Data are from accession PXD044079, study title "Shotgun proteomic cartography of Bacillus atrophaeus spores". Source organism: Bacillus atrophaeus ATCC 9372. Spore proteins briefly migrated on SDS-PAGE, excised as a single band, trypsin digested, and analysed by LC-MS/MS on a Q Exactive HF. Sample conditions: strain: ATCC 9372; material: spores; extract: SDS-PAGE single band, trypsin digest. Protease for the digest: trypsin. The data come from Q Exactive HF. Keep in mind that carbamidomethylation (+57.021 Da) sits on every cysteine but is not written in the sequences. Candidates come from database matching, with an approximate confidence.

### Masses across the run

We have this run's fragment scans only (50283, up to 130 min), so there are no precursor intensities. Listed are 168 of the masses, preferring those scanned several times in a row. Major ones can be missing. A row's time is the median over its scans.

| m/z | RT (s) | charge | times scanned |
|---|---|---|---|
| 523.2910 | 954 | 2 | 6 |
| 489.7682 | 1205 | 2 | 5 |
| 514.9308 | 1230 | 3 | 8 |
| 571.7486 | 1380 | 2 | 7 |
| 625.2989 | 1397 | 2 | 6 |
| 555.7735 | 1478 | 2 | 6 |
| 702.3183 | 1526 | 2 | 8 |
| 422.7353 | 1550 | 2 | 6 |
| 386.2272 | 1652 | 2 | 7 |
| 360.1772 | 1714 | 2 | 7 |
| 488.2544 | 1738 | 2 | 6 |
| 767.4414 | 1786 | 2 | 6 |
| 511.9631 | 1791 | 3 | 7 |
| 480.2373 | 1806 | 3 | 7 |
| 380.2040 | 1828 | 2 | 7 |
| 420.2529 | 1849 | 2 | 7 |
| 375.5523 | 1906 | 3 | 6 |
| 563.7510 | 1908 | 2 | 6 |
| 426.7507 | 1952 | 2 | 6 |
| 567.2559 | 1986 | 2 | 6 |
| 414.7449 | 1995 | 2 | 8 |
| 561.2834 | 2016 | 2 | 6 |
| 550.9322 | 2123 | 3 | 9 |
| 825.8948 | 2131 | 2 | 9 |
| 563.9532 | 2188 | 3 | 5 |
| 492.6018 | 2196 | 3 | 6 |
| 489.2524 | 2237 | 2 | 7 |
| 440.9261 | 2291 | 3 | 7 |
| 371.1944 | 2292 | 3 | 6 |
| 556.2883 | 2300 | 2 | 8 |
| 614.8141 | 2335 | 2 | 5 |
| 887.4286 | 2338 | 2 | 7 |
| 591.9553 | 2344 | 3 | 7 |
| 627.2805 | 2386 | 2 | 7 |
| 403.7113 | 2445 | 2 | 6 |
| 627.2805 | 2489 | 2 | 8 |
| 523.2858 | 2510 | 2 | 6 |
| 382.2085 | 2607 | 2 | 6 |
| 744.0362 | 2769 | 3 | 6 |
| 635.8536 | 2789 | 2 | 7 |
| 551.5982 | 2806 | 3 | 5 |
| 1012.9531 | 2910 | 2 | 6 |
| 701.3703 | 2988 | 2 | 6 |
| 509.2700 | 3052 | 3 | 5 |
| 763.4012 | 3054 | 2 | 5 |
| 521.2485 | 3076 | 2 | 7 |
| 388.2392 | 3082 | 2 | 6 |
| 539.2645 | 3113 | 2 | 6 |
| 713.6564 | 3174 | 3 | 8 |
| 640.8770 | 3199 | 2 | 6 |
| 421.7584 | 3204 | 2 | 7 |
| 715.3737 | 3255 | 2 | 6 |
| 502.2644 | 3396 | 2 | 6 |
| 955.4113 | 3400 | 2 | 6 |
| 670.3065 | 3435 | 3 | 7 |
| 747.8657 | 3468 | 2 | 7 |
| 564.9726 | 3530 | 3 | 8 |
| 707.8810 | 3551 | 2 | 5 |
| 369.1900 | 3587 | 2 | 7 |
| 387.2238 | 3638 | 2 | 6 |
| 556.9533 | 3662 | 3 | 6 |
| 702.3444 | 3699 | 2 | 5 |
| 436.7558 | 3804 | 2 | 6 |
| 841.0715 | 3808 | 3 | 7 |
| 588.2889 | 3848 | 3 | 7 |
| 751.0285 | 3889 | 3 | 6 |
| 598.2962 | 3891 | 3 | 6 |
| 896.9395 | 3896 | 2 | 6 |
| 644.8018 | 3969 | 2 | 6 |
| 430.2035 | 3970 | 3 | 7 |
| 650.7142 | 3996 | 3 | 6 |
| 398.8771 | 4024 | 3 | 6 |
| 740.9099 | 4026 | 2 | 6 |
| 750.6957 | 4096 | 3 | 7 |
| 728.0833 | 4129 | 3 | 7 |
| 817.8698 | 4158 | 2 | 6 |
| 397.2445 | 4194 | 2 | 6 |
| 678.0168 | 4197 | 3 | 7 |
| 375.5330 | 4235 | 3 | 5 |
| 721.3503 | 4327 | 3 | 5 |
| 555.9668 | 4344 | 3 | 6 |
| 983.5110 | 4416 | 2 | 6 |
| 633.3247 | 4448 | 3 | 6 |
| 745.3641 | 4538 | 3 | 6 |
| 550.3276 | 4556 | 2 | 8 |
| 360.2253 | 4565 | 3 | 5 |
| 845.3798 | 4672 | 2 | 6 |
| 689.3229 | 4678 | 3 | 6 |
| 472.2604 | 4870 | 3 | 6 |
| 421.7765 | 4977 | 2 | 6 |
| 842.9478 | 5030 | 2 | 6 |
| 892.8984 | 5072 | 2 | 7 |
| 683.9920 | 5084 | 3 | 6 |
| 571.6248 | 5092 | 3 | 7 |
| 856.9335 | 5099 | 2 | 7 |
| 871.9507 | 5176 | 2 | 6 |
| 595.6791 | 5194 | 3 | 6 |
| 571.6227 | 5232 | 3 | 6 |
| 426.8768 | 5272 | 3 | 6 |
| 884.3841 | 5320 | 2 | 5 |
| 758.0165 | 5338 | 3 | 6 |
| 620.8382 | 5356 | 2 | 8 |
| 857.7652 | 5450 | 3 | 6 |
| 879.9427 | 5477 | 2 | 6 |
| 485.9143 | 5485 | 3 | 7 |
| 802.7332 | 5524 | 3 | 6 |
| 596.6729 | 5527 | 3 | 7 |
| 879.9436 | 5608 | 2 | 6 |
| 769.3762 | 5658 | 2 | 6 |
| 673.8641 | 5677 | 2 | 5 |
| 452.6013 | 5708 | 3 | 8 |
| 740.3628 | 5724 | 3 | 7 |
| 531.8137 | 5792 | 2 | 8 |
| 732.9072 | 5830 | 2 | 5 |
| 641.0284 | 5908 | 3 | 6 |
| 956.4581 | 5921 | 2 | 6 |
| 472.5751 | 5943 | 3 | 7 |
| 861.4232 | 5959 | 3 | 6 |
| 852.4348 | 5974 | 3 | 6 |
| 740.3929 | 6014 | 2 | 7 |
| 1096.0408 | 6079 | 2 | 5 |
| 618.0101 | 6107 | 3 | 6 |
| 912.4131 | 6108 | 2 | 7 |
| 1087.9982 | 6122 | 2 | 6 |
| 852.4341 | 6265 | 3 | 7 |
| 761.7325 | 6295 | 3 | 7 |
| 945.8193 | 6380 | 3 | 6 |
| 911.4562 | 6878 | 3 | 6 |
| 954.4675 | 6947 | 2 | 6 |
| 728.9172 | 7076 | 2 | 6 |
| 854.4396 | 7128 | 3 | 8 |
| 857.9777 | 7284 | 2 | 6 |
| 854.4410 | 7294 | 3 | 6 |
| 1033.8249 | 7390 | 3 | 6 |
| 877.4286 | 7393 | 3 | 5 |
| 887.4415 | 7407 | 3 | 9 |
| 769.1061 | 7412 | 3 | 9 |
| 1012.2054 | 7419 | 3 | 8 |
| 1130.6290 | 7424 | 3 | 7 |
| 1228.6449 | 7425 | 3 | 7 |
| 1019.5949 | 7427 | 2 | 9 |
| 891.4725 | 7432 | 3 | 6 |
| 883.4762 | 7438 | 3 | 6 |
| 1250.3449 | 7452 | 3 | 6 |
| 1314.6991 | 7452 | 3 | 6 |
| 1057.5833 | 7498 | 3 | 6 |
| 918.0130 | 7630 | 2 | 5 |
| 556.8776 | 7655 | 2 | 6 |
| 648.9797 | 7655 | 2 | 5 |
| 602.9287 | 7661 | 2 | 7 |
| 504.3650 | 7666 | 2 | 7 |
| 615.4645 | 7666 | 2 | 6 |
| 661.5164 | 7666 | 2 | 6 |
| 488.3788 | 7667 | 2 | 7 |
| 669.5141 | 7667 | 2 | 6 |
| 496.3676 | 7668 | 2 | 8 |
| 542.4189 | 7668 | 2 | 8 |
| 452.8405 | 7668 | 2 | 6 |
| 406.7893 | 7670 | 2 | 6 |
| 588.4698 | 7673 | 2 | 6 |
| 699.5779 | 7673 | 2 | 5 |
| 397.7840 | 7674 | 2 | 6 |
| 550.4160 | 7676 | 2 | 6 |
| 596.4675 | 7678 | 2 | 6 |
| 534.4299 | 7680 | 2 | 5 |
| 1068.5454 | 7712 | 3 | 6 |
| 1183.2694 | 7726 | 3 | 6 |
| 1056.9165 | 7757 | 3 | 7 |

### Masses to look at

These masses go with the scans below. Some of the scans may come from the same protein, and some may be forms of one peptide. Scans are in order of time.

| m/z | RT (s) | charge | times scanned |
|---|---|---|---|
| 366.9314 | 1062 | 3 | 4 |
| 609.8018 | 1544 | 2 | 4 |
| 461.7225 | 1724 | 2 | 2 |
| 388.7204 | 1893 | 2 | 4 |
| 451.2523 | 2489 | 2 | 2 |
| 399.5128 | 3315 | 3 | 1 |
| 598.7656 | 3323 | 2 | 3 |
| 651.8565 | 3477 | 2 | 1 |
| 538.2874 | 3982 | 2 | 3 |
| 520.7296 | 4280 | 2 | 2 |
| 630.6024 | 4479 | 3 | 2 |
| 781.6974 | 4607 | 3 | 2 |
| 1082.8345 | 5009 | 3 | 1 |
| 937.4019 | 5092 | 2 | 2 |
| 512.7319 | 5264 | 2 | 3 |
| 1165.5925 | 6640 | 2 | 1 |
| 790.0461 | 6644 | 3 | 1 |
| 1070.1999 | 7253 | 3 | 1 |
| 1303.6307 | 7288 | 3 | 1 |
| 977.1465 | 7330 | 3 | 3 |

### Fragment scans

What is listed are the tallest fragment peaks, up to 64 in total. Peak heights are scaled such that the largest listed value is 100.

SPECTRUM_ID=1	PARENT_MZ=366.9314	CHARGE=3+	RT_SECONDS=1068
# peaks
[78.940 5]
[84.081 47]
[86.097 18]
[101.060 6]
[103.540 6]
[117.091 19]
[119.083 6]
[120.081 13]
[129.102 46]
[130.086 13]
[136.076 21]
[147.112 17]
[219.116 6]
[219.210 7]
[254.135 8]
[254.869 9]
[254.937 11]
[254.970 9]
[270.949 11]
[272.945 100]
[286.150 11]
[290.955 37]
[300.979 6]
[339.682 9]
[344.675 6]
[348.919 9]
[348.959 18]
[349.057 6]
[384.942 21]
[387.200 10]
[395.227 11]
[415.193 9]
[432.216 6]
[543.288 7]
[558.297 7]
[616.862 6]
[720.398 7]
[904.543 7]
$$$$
Proposed sequence: unknown

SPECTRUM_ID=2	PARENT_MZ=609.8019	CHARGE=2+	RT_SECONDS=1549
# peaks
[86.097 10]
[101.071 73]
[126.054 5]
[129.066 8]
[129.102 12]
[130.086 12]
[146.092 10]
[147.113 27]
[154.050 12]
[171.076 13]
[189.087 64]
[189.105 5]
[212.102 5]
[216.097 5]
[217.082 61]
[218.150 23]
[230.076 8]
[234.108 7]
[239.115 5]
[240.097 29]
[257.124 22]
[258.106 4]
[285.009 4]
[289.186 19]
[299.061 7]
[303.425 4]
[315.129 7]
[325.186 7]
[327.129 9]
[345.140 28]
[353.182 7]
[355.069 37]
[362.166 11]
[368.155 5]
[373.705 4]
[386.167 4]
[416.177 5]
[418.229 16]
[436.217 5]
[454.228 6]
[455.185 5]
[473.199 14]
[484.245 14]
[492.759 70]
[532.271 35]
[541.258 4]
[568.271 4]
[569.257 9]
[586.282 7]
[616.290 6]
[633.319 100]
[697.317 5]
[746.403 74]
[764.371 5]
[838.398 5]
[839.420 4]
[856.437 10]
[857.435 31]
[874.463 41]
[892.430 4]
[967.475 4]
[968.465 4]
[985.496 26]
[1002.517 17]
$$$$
Proposed sequence: SEQQLTNEAAK (prob. 99%)
Source protein: Coproheme decarboxylase (chdC, A0ABN3ZEB8)
Fragment ions: imm L/I (86.097), imm Q (101.071), y1-H2O (129.102), y1-NH3 (130.086), y1 (147.113), a2 (189.087), int. TN (216.097), b2 (217.082), y2 (218.150), int. EQ-H2O (240.097), int. QQ (257.124), int. EQ (258.106), y3 (289.186), int. NEA (315.129), b3-H2O (327.129), b3 (345.140), int. EQQ-H2O (368.155), y7^2+ (373.705), int. EQQ (386.167), int. TNEA (416.177), y4 (418.229), b4-H2O (455.185), b4 (473.199), y9-H2O^2+ (492.759), y5 (532.271), b5-H2O (568.271), b5-NH3 (569.257), b5 (586.282), y6-NH3 (616.290), y6 (633.319), y7 (746.403), y8-NH3 (857.435), y8 (874.463), y9-NH3 (985.496), y9 (1002.517)

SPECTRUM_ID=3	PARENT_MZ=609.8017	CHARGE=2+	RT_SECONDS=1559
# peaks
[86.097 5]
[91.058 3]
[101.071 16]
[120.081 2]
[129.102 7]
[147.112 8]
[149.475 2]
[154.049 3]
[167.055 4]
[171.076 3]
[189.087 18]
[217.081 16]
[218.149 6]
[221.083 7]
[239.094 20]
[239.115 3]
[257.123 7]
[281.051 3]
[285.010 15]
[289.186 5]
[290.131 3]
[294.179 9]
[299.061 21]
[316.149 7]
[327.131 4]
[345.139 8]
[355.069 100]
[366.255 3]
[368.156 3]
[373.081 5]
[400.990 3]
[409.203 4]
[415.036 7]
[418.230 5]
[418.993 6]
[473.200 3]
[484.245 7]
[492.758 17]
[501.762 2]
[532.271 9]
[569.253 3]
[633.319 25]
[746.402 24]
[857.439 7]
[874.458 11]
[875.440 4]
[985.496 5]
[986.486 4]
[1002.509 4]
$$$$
The same precursor as scan 2 and at about the same time. Recurring here: that scan's y2, y3, y4, y5, y6, y7, y8 and y9.
Proposed sequence: SEQQLTNEAAK (prob. 99%)
Source protein: Coproheme decarboxylase (chdC, A0ABN3ZEB8)
Fragment ions: imm L/I (86.097), imm Q (101.071), y1-H2O (129.102), y1 (147.112), a2 (189.087), b2 (217.081), y2 (218.149), y3 (289.186), b3-H2O (327.131), b3 (345.139), y4 (418.230), b4 (473.200), y9-H2O^2+ (492.758), y9^2+ (501.762), y5 (532.271), b5-NH3 (569.253), y6 (633.319), y7 (746.402), y8-NH3 (857.439), y8 (874.458), y9-NH3 (985.496), y9 (1002.509)

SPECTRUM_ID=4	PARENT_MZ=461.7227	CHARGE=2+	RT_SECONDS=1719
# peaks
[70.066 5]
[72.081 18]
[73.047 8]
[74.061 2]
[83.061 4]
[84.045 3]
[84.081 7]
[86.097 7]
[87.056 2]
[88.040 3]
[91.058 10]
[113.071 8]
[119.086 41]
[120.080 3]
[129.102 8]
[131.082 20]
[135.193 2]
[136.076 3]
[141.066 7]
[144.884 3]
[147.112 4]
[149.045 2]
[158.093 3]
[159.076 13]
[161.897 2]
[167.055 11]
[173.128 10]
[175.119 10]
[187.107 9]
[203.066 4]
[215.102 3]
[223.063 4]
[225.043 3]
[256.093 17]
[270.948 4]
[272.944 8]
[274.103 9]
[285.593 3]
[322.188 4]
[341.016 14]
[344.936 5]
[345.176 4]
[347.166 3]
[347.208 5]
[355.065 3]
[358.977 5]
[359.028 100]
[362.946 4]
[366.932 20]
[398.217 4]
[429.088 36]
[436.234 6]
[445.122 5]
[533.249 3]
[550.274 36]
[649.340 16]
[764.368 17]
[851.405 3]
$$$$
Proposed sequence: ASDVNNFR (prob. 99%)
Source protein: Enzyme with sugar binding fold protein (BATR1942_12730, A0ABM5M033)
Fragment ions: imm V (72.081), imm N (87.056), imm D (88.040), imm F (120.080), a2 (131.082), b2-H2O (141.066), y1-NH3 (158.093), b2 (159.076), y1 (175.119), b3-H2O (256.093), b3 (274.103), y2 (322.188), y3 (436.234), y4-NH3 (533.249), y4 (550.274), y5 (649.340), y6 (764.368), y7 (851.405)

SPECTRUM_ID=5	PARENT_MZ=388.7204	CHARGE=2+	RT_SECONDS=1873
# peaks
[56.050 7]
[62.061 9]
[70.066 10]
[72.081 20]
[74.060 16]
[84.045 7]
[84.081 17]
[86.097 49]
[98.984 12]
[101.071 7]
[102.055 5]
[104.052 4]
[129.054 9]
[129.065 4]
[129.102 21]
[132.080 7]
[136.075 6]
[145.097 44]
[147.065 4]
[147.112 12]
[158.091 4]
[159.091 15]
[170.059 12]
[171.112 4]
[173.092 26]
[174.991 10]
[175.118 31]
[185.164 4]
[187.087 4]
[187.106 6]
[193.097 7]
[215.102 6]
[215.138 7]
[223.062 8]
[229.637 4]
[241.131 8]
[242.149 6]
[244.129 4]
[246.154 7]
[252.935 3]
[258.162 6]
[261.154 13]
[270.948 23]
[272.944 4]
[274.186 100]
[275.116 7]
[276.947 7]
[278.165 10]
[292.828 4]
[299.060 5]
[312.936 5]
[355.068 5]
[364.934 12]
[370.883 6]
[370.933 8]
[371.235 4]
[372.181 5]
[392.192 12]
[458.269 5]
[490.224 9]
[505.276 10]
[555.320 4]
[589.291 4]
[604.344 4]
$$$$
Proposed sequence: TAVLMNK (prob. 99%)
Source protein: Enzyme with sugar binding fold protein (BATR1942_12730, A0ABM5M033)
Fragment ions: imm V (72.081), a1 (74.060), imm K-NH3 (84.081), imm L/I (86.097), imm M (104.052), y1-H2O (129.102), a2 (145.097), y1 (147.112), b2 (173.092), y2-NH3 (244.129), y2 (261.154), y3 (392.192), y4 (505.276), y5 (604.344)

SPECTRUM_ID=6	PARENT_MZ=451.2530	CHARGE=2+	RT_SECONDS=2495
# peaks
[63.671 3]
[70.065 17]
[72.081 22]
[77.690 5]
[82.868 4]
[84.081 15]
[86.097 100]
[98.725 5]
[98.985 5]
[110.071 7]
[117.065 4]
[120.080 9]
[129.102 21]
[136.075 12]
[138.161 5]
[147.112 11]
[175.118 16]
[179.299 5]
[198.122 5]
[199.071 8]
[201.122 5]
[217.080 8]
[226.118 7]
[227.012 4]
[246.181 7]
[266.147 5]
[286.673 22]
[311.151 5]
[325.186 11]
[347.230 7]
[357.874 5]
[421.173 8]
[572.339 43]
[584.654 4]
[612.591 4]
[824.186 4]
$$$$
Proposed sequence: ESIPQVTK (prob. 95%)
Source protein: Branched chain amino acids transporter (BATR1942_20745, A0ABM5M4I5)
Fragment ions: imm P (70.065), imm V (72.081), imm K-NH3 (84.081), imm L/I (86.097), y1-H2O (129.102), y1 (147.112), int. PQ-CO (198.122), b2-H2O (199.071), int. SI (201.122), b2 (217.080), int. PQ (226.118), y5^2+ (286.673), int. PQV (325.186), y3 (347.230), y5 (572.339)

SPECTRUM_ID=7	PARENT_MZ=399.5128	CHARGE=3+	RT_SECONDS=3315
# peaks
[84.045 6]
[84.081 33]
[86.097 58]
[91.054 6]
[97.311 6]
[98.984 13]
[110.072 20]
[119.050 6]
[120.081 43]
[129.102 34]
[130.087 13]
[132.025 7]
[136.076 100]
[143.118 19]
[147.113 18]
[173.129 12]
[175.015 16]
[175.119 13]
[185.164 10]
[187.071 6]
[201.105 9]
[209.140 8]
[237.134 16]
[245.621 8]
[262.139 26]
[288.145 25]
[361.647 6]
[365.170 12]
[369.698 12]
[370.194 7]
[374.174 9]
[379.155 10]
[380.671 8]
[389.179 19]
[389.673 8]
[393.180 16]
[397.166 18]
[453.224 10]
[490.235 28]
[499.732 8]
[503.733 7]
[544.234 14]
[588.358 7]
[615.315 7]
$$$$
Proposed sequence: HVCFYPMDK (prob. 99%)
Source protein: Coproheme decarboxylase (chdC, A0ABN3ZEB8)
Fragment ions: imm K-NH3 (84.081), imm H (110.072), imm F (120.081), y1-H2O (129.102), y1-NH3 (130.087), imm Y (136.076), y1 (147.113), a2 (209.140), b2 (237.134), y4^2+ (245.621), y2 (262.139), b3-H2O (379.155), y3 (393.180), b3 (397.166), y4 (490.235), b4 (544.234)

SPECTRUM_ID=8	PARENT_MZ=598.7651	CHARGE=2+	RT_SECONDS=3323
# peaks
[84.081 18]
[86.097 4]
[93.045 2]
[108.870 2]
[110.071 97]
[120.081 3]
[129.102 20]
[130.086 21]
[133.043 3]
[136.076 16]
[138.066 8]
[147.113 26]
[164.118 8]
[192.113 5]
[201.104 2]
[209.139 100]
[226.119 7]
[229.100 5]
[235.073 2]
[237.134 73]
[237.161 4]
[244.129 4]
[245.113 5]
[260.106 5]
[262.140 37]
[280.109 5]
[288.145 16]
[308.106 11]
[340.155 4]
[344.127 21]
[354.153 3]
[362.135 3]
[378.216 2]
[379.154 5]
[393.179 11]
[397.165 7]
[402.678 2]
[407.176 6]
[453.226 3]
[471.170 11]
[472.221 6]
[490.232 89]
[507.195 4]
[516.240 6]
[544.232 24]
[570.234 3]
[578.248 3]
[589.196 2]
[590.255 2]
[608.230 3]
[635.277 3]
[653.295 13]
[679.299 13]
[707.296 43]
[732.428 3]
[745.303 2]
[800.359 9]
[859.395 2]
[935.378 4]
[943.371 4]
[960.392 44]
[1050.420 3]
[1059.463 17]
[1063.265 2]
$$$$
The same neutral mass as scan 7, at another charge and at about the same time. Recurring here: that scan's b2, b3, b4, y1, y2, y3 and y4.
Proposed sequence: HVCFYPMDK (prob. 99%)
Source protein: Coproheme decarboxylase (chdC, A0ABN3ZEB8)
Fragment ions: imm K-NH3 (84.081), imm H (110.071), imm F (120.081), y1-H2O (129.102), y1-NH3 (130.086), imm C(cam) (133.043), imm Y (136.076), y1 (147.113), int. PM-CO (201.104), a2 (209.139), int. PM (229.100), b2 (237.134), y2-H2O (244.129), y2-NH3 (245.113), int. VC (260.106), y2 (262.140), int. CF-CO (280.109), int. CF (308.106), int. PMD (344.127), b5^2+ (354.153), b3-H2O (379.154), y3 (393.179), b3 (397.165), b6^2+ (402.678), int. VCF (407.176), int. CFY (471.170), y4-H2O (472.221), y4 (490.232), a4 (516.240), b4 (544.232), int. VCFY (570.234), precursor-NH3^2+ (590.255), y5 (653.295), a5 (679.299), b5 (707.296), y6 (800.359), y7-NH3 (943.371), y7 (960.392), b8 (1050.420), y8 (1059.463)

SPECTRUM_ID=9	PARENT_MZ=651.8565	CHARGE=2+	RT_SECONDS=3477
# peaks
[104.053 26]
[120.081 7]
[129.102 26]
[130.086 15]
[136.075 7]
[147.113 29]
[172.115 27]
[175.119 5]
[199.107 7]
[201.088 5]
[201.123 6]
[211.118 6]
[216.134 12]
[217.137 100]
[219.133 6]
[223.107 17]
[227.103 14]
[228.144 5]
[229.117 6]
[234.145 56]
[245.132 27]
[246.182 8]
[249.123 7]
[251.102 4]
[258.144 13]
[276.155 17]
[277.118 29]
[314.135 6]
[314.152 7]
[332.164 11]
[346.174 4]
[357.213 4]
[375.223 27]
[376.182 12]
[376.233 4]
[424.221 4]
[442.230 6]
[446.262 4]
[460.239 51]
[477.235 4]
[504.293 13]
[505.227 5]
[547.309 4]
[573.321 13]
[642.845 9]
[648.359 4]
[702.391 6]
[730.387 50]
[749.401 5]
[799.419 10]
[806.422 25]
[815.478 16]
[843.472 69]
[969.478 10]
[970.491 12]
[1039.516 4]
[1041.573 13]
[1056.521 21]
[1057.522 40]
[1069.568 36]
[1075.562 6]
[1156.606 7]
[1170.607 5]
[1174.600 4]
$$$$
Proposed sequence: ARLYPELPESK (prob. 99%)
Source protein: Coproheme decarboxylase (chdC, A0ABN3ZEB8)
Fragment ions: y1-H2O (129.102), y1-NH3 (130.086), imm Y (136.075), y1 (147.113), b2-NH3 (211.118), y2-H2O (216.134), b2 (228.144), y2 (234.145), int. PES (314.135), y4-H2O (442.230), y4 (460.239), b4 (504.293), y5 (573.321), precursor-H2O^2+ (642.845), a6 (702.391), b6 (730.387), y7 (799.419), a7 (815.478), b7 (843.472), a9 (1041.573), b9 (1069.568), y9 (1075.562), b10 (1156.606)
Probably mixed in: MLSYGTTTAEVK [z=2] - b2 (245.132), y2 (246.182), b3 (332.164), y3 (375.223), y4 (446.262), y5 (547.309), y6 (648.359), y7 (749.401), y8 (806.422), y10 (1056.521)

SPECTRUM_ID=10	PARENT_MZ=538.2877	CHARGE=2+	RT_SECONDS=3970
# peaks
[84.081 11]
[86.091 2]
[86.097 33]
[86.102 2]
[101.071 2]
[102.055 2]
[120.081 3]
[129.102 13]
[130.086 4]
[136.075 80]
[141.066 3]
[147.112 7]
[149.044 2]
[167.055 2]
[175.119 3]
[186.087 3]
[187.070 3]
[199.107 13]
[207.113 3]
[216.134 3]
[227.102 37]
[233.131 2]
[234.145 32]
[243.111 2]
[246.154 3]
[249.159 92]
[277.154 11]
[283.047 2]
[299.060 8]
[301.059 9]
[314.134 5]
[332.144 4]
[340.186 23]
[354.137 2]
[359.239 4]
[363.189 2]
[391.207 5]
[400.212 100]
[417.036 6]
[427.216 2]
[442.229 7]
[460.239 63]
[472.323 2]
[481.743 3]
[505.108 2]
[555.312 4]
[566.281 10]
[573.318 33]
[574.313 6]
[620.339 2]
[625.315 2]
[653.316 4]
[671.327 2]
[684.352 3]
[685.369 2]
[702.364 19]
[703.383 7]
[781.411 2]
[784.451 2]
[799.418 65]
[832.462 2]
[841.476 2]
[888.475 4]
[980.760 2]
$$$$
Against scan 9, this peptide measures about 227.14 Da lighter. Shared peaks include scan 9's y1, y2, y4, y5 and y7. Shifted by that mass: scan 9's b4 to 277.154 (b2 here).
Proposed sequence: LYPELPESK (prob. 99%)
Source protein: Coproheme decarboxylase (chdC, A0ABN3ZEB8)
Fragment ions: imm K-NH3 (84.081), imm L/I (86.097), imm E (102.055), y1-H2O (129.102), y1-NH3 (130.086), imm Y (136.075), y1 (147.112), int. PE-CO (199.107), y2-H2O (216.134), int. PE (227.102), y2 (234.145), a2 (249.159), b2 (277.154), int. PES (314.134), int. PEL (340.186), y3 (363.189), y7-H2O^2+ (391.207), y7^2+ (400.212), int. LPES (427.216), y4-H2O (442.229), y4 (460.239), y8^2+ (481.743), y5-H2O (555.312), int. PELPE (566.281), y5 (573.318), int. PELPES (653.316), y6-H2O (684.352), y6 (702.364), y7-H2O (781.411), y7 (799.418)

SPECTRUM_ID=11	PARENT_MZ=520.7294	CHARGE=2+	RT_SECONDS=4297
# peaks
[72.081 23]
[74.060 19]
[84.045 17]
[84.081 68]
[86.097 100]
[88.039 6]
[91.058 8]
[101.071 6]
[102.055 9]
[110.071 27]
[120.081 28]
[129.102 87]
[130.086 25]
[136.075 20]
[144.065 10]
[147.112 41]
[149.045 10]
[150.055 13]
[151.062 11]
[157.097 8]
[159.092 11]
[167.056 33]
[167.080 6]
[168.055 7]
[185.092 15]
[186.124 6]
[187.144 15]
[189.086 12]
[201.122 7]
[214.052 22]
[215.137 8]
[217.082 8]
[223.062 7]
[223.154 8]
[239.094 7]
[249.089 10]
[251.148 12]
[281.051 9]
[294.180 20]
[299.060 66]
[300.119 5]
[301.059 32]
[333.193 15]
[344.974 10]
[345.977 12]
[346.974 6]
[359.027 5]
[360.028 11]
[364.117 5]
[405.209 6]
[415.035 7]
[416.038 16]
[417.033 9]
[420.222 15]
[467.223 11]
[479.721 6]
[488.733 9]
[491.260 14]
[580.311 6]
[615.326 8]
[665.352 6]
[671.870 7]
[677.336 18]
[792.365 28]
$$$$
Proposed sequence: TM(ox)DWASWK (prob. 99%)
Source protein: Coproheme decarboxylase (chdC, A0ABN3ZEB8)
Fragment ions: a1 (74.060), imm K-NH3 (84.081), imm D (88.039), y1-H2O (129.102), y1-NH3 (130.086), y1 (147.112), imm W (159.092), b2-CH4SO (185.092), b2 (249.089), b3-CH4SO (300.119), y2 (333.193), b3 (364.117), y3 (420.222), y4 (491.260), y5 (677.336), y6 (792.365)

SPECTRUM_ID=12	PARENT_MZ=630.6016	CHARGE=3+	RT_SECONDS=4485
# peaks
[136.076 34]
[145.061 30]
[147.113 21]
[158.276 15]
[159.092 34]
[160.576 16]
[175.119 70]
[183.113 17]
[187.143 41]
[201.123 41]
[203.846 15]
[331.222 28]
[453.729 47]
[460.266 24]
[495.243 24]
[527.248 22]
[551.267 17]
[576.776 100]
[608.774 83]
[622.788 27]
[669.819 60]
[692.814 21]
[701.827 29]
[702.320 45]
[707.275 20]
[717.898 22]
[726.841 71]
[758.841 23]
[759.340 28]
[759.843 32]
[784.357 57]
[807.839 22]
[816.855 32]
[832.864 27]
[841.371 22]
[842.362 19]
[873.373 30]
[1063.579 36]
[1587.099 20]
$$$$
Proposed sequence: SGNDNWYM(ox)LSMDERR (prob. 90%); else SGNDNWYMLSM(ox)DERR (prob. 5%)
Source protein: Coproheme decarboxylase (chdC, A0ABN3ZEB8)
Fragment ions for the first candidate: imm Y (136.076), b2 (145.061), imm W (159.092), y1 (175.119), y2 (331.222), y7^2+ (453.729), y3 (460.266), y8^2+ (527.248), y9^2+ (608.774), y10-CH4SO^2+ (669.819), y10-H2O^2+ (692.814), y10^2+ (701.827), y11-CH4SO^2+ (726.841), y11^2+ (758.841), y11^2+ isotope (759.340), y11^2+ 2nd isotope (759.843), y12-NH3^2+ (807.839), y13^2+ (873.373)

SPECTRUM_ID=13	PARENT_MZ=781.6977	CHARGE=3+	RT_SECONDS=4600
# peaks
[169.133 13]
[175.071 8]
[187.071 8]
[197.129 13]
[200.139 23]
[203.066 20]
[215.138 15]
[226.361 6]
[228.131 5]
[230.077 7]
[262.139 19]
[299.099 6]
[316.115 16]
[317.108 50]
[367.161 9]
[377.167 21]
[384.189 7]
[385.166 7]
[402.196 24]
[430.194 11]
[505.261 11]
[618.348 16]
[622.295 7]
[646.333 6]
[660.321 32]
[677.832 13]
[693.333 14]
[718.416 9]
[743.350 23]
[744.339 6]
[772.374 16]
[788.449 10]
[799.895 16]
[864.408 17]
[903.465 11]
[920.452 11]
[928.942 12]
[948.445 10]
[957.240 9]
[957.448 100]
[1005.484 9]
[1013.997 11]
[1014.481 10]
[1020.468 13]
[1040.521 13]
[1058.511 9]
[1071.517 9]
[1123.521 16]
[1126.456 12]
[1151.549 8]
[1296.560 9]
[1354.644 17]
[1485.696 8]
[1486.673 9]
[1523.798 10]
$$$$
Proposed sequence: SDNIGEEIMGEQHDAVLKDDK (prob. 99%)
Source protein: Enzyme with sugar binding fold protein (BATR1942_12730, A0ABM5M033)
Fragment ions: a2 (175.071), int. GE (187.071), b2 (203.066), int. DN (230.077), y2 (262.139), b3-H2O (299.099), int. GEE (316.115), b3 (317.108), y3 (377.167), a4 (402.196), b4 (430.194), y4 (505.261), y5 (618.348), y12^2+ (677.832), y13^2+ (743.350), y7 (788.449), y14^2+ (799.895), y15^2+ (864.408), y8 (903.465), y16^2+ (928.942), y17-H2O^2+ (948.445), y17^2+ (957.448), y18-NH3^2+ (1005.484), y18^2+ (1013.997), y9 (1040.521), y10-NH3 (1151.549), y12 (1354.644), y13 (1485.696)

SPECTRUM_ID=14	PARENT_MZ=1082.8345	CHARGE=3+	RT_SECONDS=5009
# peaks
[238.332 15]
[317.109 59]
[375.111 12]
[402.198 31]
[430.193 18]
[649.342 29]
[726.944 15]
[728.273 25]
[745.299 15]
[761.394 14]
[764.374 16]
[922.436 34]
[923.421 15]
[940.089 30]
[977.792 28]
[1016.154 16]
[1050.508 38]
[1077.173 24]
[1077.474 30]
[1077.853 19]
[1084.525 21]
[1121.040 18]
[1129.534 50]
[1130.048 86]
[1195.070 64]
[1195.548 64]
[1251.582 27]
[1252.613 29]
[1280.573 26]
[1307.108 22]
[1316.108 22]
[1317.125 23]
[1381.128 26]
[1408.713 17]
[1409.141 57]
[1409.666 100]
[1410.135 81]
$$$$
Relative to scan 13, this peptide measures about 903.41 Da heavier. The peaks in common include that scan's b3 and b4. Shifted by that mass, divided by the ion's charge: that scan's y3 to 1280.573 (y11 here), y12^2+ to 1129.534 (y20^2+ here), y13^2+ to 1195.070 (y21^2+ here), y14^2+ to 1251.582 (y22^2+ here), y15^2+ to 1316.108 (y23^2+ here).
Proposed sequence: SDNIGEEIMGEQHDAVLKDDKASDVNNFR (prob. 90%)
Source protein: Enzyme with sugar binding fold protein (BATR1942_12730, A0ABM5M033)
Fragment ions: b3 (317.109), a4 (402.198), b4 (430.193), y5 (649.342), b7-NH3 (728.273), b7 (745.299), y13^2+ (761.394), y6 (764.374), y8 (922.436), precursor-NH3^3+ (1077.173), y20-NH3^2+ (1121.040), y20^2+ (1129.534), y21^2+ (1195.070), y22^2+ (1251.582), y11 (1280.573), y23-H2O^2+ (1307.108), y23^2+ (1316.108), y25^2+ (1409.141)

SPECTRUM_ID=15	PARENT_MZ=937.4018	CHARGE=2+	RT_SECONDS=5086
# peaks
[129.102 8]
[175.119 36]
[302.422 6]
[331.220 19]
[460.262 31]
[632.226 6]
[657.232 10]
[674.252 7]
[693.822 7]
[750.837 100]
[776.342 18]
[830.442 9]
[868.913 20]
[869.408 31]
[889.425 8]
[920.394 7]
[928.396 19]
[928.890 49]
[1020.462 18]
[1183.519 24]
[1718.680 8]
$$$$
Compared with scan 12, the neutral mass is about 15.99 Da lighter. The peaks in common include that scan's y1, y2 and y3. Shifted by that mass, divided by the ion's charge: scan 12's y10^2+ to 693.822, y11^2+ to 750.837.
Proposed sequence: SGNDNWYMLSMDERR (prob. 90%)
Source protein: Coproheme decarboxylase (chdC, A0ABN3ZEB8)
Fragment ions: y1 (175.119), y2 (331.220), y3 (460.262), b6-NH3 (657.232), b6 (674.252), y10^2+ (693.822), y11^2+ (750.837), y6-NH3 (776.342), y7-NH3 (889.425), precursor-H2O^2+ (928.396), precursor-NH3^2+ (928.890), y8-NH3 (1020.462), y9-NH3 (1183.519)

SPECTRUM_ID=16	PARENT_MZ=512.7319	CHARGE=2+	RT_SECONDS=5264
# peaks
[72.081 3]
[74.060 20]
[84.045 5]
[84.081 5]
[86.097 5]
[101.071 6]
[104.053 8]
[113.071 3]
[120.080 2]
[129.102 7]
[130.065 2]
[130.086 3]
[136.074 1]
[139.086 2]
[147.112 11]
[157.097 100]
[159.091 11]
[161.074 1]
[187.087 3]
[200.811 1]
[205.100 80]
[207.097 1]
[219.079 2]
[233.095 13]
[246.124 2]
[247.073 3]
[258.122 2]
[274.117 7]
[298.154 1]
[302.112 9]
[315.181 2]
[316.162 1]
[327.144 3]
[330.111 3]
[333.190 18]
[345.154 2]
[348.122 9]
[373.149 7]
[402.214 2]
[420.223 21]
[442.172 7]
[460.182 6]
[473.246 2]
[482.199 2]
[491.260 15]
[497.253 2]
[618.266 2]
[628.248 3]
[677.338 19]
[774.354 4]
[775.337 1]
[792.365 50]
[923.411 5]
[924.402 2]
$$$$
Relative to scan 11, this peptide measures about 16.00 Da lighter. The peaks in common include scan 11's y1, y2, y3, y4, y5 and y6. Shifted by that mass: scan 11's b2 to 233.095, b3 to 348.122.
Proposed sequence: TMDWASWK (prob. 99%)
Source protein: Coproheme decarboxylase (chdC, A0ABN3ZEB8)
Fragment ions: a1 (74.060), imm K-NH3 (84.081), imm M (104.053), y1-H2O (129.102), y1-NH3 (130.086), y1 (147.112), imm W (159.091), a2 (205.100), int. MD-CO (219.079), b2 (233.095), int. SW-CO (246.124), int. MD (247.073), int. WA (258.122), int. SW (274.117), int. DW (302.112), y2-H2O (315.181), y2-NH3 (316.162), int. WAS-H2O (327.144), b3-H2O (330.111), y2 (333.190), int. WAS (345.154), b3 (348.122), int. DWA (373.149), y3-H2O (402.214), y3 (420.223), int. DWAS (460.182), y4-H2O (473.246), y4 (491.260), y5 (677.338), y6-H2O (774.354), y6-NH3 (775.337), y6 (792.365), y7 (923.411)

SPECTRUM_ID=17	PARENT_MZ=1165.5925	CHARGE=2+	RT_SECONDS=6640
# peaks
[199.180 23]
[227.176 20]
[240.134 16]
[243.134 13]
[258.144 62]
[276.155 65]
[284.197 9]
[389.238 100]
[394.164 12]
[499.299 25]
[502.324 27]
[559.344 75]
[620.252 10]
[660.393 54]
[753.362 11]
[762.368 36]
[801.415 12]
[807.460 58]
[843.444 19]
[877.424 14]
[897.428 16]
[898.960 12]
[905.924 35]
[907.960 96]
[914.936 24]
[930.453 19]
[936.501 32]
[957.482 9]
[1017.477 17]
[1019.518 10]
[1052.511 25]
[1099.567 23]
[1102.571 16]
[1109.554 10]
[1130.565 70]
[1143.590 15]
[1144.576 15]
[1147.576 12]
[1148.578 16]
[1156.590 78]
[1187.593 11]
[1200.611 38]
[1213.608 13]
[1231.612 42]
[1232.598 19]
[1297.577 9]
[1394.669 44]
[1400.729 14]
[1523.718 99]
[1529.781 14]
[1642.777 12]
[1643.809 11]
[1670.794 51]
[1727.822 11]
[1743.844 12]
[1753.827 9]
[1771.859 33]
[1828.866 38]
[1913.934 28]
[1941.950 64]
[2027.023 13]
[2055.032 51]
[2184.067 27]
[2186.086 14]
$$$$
Proposed sequence: LLSSDERESITYEFTGLLEK (prob. 99%)
Source protein: Coproheme decarboxylase (chdC, A0ABN3ZEB8)
Fragment ions: a2 (199.180), b2 (227.176), int. LE (243.134), y2-H2O (258.144), y2 (276.155), int. GLL (284.197), y3 (389.238), int. TYE (394.164), y4 (502.324), y5 (559.344), y6 (660.393), b13-H2O^2+ (753.362), b13^2+ (762.368), b7 (801.415), y7 (807.460), y14^2+ (843.444), b15-H2O^2+ (877.424), y15-H2O^2+ (898.960), b16-H2O^2+ (905.924), y15^2+ (907.960), b16^2+ (914.936), b8 (930.453), y8 (936.501), b9 (1017.477), b18-NH3^2+ (1019.518), y18^2+ (1052.511), y9 (1099.567), a10 (1102.571), b10 (1130.565), precursor-H2O^2+ (1156.590), y10 (1200.611), b11-H2O (1213.608), b11 (1231.612), b12 (1394.669), y12 (1400.729), b13 (1523.718), y13 (1529.781), b14 (1670.794), a15 (1743.844), b15-H2O (1753.827), b15 (1771.859), b16 (1828.866), b17 (1941.950), a18 (2027.023), b18 (2055.032), b19 (2184.067)

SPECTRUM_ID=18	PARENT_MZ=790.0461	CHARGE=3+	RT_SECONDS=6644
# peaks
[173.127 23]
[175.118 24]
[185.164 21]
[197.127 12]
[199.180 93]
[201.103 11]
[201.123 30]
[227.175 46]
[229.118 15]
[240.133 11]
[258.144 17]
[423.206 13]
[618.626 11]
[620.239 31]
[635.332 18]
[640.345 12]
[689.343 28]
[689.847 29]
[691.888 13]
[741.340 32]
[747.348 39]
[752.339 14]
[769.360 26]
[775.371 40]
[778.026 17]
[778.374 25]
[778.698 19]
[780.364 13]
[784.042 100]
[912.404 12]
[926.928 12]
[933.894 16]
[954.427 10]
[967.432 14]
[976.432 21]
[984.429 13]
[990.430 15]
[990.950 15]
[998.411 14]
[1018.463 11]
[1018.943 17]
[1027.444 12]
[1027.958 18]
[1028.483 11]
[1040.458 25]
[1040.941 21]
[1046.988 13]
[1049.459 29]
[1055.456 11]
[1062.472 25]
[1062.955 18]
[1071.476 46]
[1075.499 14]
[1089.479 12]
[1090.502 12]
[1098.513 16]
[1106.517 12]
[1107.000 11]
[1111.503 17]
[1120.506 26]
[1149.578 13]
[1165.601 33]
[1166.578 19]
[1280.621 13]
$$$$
Proposed sequence: LLSSDERESITYEFTGLLEK plus a calcium ion in place of two protons (+37.947 Da), site not determined (prob. 40%)
Source protein: Coproheme decarboxylase (chdC, A0ABN3ZEB8), if the peptide is right
Fragment ions: a2 (199.180), b2 (227.175), y2-H2O (258.144), precursor-H2O^3+ (784.042), y15^2+ (926.928), b16^2+ (933.894), y16^2+ (984.429), b17^2+ (990.430), y17-H2O^2+ (1018.943), y17^2+ (1027.958), b18^2+ (1046.988), y18-H2O^2+ (1062.472), y18-NH3^2+ (1062.955), y18^2+ (1071.476), b19^2+ (1111.503)

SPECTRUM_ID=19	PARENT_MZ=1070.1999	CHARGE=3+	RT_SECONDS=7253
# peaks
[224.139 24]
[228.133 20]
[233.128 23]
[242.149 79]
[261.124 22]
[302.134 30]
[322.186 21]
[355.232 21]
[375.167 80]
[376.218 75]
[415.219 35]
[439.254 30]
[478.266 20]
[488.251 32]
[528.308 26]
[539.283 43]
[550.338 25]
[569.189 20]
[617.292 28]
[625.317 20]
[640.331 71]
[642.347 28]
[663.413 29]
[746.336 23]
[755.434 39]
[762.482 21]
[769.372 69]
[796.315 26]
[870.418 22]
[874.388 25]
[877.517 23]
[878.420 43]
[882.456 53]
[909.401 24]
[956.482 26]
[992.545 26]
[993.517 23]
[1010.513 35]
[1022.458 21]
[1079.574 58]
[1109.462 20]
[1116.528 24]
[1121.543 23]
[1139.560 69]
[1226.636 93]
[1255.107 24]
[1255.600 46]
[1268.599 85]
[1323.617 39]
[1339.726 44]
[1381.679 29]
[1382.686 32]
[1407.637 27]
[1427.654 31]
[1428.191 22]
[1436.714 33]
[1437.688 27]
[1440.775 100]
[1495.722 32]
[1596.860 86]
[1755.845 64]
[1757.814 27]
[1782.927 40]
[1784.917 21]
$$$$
Proposed sequence: QIITGSVGFDDYEWGVTLFSDDVLQFKK picked at isotope +1 (prob. 99%)
Source protein: Coproheme decarboxylase (chdC, A0ABN3ZEB8)
Fragment ions: b2-H2O (224.139), b2 (242.149), b3 (355.232), y7^2+ (439.254), y4 (550.338), y5 (663.413), y6 (762.482), y7 (877.517), y16^2+ (956.482), y8 (992.545), y9 (1079.574), b11-NH3 (1116.528), y10 (1226.636), y21^2+ (1255.107), y21^2+ isotope (1255.600), y11 (1339.726), b13-H2O (1407.637), y12 (1440.775), y14 (1596.860), y15 (1782.927)

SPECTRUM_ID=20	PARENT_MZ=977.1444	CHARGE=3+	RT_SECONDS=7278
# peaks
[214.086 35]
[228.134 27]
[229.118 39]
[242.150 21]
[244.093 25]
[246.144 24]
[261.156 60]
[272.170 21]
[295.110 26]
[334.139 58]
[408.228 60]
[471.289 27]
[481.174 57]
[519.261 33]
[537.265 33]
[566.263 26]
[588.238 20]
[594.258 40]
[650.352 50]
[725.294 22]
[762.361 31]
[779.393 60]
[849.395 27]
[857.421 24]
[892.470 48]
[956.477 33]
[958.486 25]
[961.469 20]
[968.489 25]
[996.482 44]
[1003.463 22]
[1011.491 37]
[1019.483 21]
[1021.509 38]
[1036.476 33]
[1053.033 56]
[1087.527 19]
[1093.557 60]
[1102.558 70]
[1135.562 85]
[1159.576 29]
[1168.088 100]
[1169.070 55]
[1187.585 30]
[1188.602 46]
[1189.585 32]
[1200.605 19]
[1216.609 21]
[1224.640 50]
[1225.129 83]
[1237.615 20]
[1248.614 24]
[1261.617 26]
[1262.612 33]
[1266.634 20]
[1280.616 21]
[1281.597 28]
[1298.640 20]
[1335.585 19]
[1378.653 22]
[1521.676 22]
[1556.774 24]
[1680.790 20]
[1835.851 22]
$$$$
Proposed sequence: ADFM(ox)LMVLRPTMEELNEIELEFNK picked at isotope +1 (prob. 99%)
Source protein: Coproheme decarboxylase (chdC, A0ABN3ZEB8)
Fragment ions: int. LN (228.134), int. NE (244.093), y2 (261.156), int. FM(ox) (295.110), b3 (334.139), y3 (408.228), b4 (481.174), y4-H2O (519.261), y4 (537.265), a5 (566.263), b5 (594.258), y5 (650.352), b6 (725.294), y6-NH3 (762.361), y6 (779.393), y7 (892.470), y16^2+ (996.482), y8 (1021.509), y17^2+ (1053.033), b9 (1093.557), y18^2+ (1102.558), y9 (1135.562), y19-NH3^2+ (1159.576), y19^2+ (1168.088), b20-H2O^2+ (1187.585), y20^2+ (1224.640), b14 (1680.790), y15 (1835.851)

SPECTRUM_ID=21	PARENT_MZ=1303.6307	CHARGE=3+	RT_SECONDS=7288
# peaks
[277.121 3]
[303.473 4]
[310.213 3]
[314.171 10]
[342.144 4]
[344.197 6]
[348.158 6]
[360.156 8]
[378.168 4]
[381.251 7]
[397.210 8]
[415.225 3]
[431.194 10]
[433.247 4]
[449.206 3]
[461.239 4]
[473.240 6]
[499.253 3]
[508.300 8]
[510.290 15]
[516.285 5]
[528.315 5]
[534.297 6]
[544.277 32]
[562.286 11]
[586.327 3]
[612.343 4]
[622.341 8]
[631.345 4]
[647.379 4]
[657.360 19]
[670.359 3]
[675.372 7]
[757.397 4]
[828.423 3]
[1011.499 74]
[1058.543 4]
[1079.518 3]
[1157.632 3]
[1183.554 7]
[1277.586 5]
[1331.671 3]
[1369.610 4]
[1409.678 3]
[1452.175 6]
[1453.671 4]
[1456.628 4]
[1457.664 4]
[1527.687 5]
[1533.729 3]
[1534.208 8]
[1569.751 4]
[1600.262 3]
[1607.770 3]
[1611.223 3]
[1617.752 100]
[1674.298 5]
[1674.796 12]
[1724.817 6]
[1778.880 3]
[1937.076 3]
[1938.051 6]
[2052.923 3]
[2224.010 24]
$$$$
Proposed sequence: LAEFTIPAYSYVSVVELSNYLASGEGDPYENPHVR with a sodium ion in place of a proton (+21.982 Da) (unlocalised) (prob. 40%)
Source protein: Coproheme decarboxylase (chdC, A0ABN3ZEB8), if the peptide is right
Fragment ions: b3 (314.171), int. AEF (348.158), int. EFT-H2O (360.156), int. EFT (378.168), a4 (433.247), int. AEFT (449.206), b4 (461.239), y4 (508.300), b5-H2O (544.277), b5 (562.286), y5 (622.341), a6 (647.379), b6-H2O (657.360), b6 (675.372), y8 (1011.499), y10 (1183.554), y23^2+ (1277.586), y12 (1369.610), y26^2+ (1452.175), y14 (1527.687), y29^2+ (1617.752), y30^2+ (1674.298), y30^2+ isotope (1674.796), y31^2+ (1724.817)

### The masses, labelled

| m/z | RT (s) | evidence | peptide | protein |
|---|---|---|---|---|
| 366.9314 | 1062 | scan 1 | unknown | - |
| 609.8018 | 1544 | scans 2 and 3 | SEQQLTNEAAK | chdC |
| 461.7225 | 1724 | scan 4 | ASDVNNFR | Enzyme with sugar binding fold protein (A0ABM5M033) |
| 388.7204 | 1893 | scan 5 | TAVLMNK | Enzyme with sugar binding fold protein (A0ABM5M033) |
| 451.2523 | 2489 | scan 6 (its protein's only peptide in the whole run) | ESIPQVTK | Branched chain amino acids transporter (A0ABM5M4I5) (rests on one peptide) |
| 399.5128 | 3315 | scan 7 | HVCFYPMDK | chdC |
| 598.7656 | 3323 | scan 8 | HVCFYPMDK | chdC |
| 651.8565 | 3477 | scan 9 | ARLYPELPESK | chdC |
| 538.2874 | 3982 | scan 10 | LYPELPESK | chdC |
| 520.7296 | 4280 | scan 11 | TM(ox)DWASWK | chdC |
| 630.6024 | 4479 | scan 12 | SGNDNWYM(ox)LSMDERR (site uncertain) | chdC |
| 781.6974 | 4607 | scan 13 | SDNIGEEIMGEQHDAVLKDDK | Enzyme with sugar binding fold protein (A0ABM5M033) |
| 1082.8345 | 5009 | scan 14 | SDNIGEEIMGEQHDAVLKDDKASDVNNFR | Enzyme with sugar binding fold protein (A0ABM5M033) |
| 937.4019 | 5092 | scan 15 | SGNDNWYMLSMDERR | chdC |
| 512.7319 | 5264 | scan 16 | TMDWASWK | chdC |
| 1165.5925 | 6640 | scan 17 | LLSSDERESITYEFTGLLEK | chdC |
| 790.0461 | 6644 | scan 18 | LLSSDERESITYEFTGLLEK plus a calcium ion in place of two protons (+37.947 Da), site not determined (only a guess) | chdC, if the peptide is right |
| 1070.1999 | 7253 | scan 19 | QIITGSVGFDDYEWGVTLFSDDVLQFKK picked at isotope +1 | chdC |
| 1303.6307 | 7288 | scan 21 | LAEFTIPAYSYVSVVELSNYLASGEGDPYENPHVR, carrying a sodium ion in place of a proton (+21.982 Da) at an undetermined site (only a guess) | chdC, if the peptide is right |
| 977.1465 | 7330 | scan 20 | ADFM(ox)LMVLRPTMEELNEIELEFNK picked at isotope +1 | chdC |

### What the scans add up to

- Scans 2, 3, 7, 8, 9, 10, 11, 12, 15, 16, 17, 19 and 20: 9 peptides of Coproheme decarboxylase (chdC, A0ABN3ZEB8). These scans cover residues 2-12, 25-52, 74-97, 135-154, 157-171 and 190-217 of its 254 residues. Scans 18 and 21 may belong here too.
- Scans 4, 5, 13 and 14: 4 peptides of Enzyme with sugar binding fold protein (BATR1942_12730, A0ABM5M033). These scans cover residues 42-77 of its 148 residues.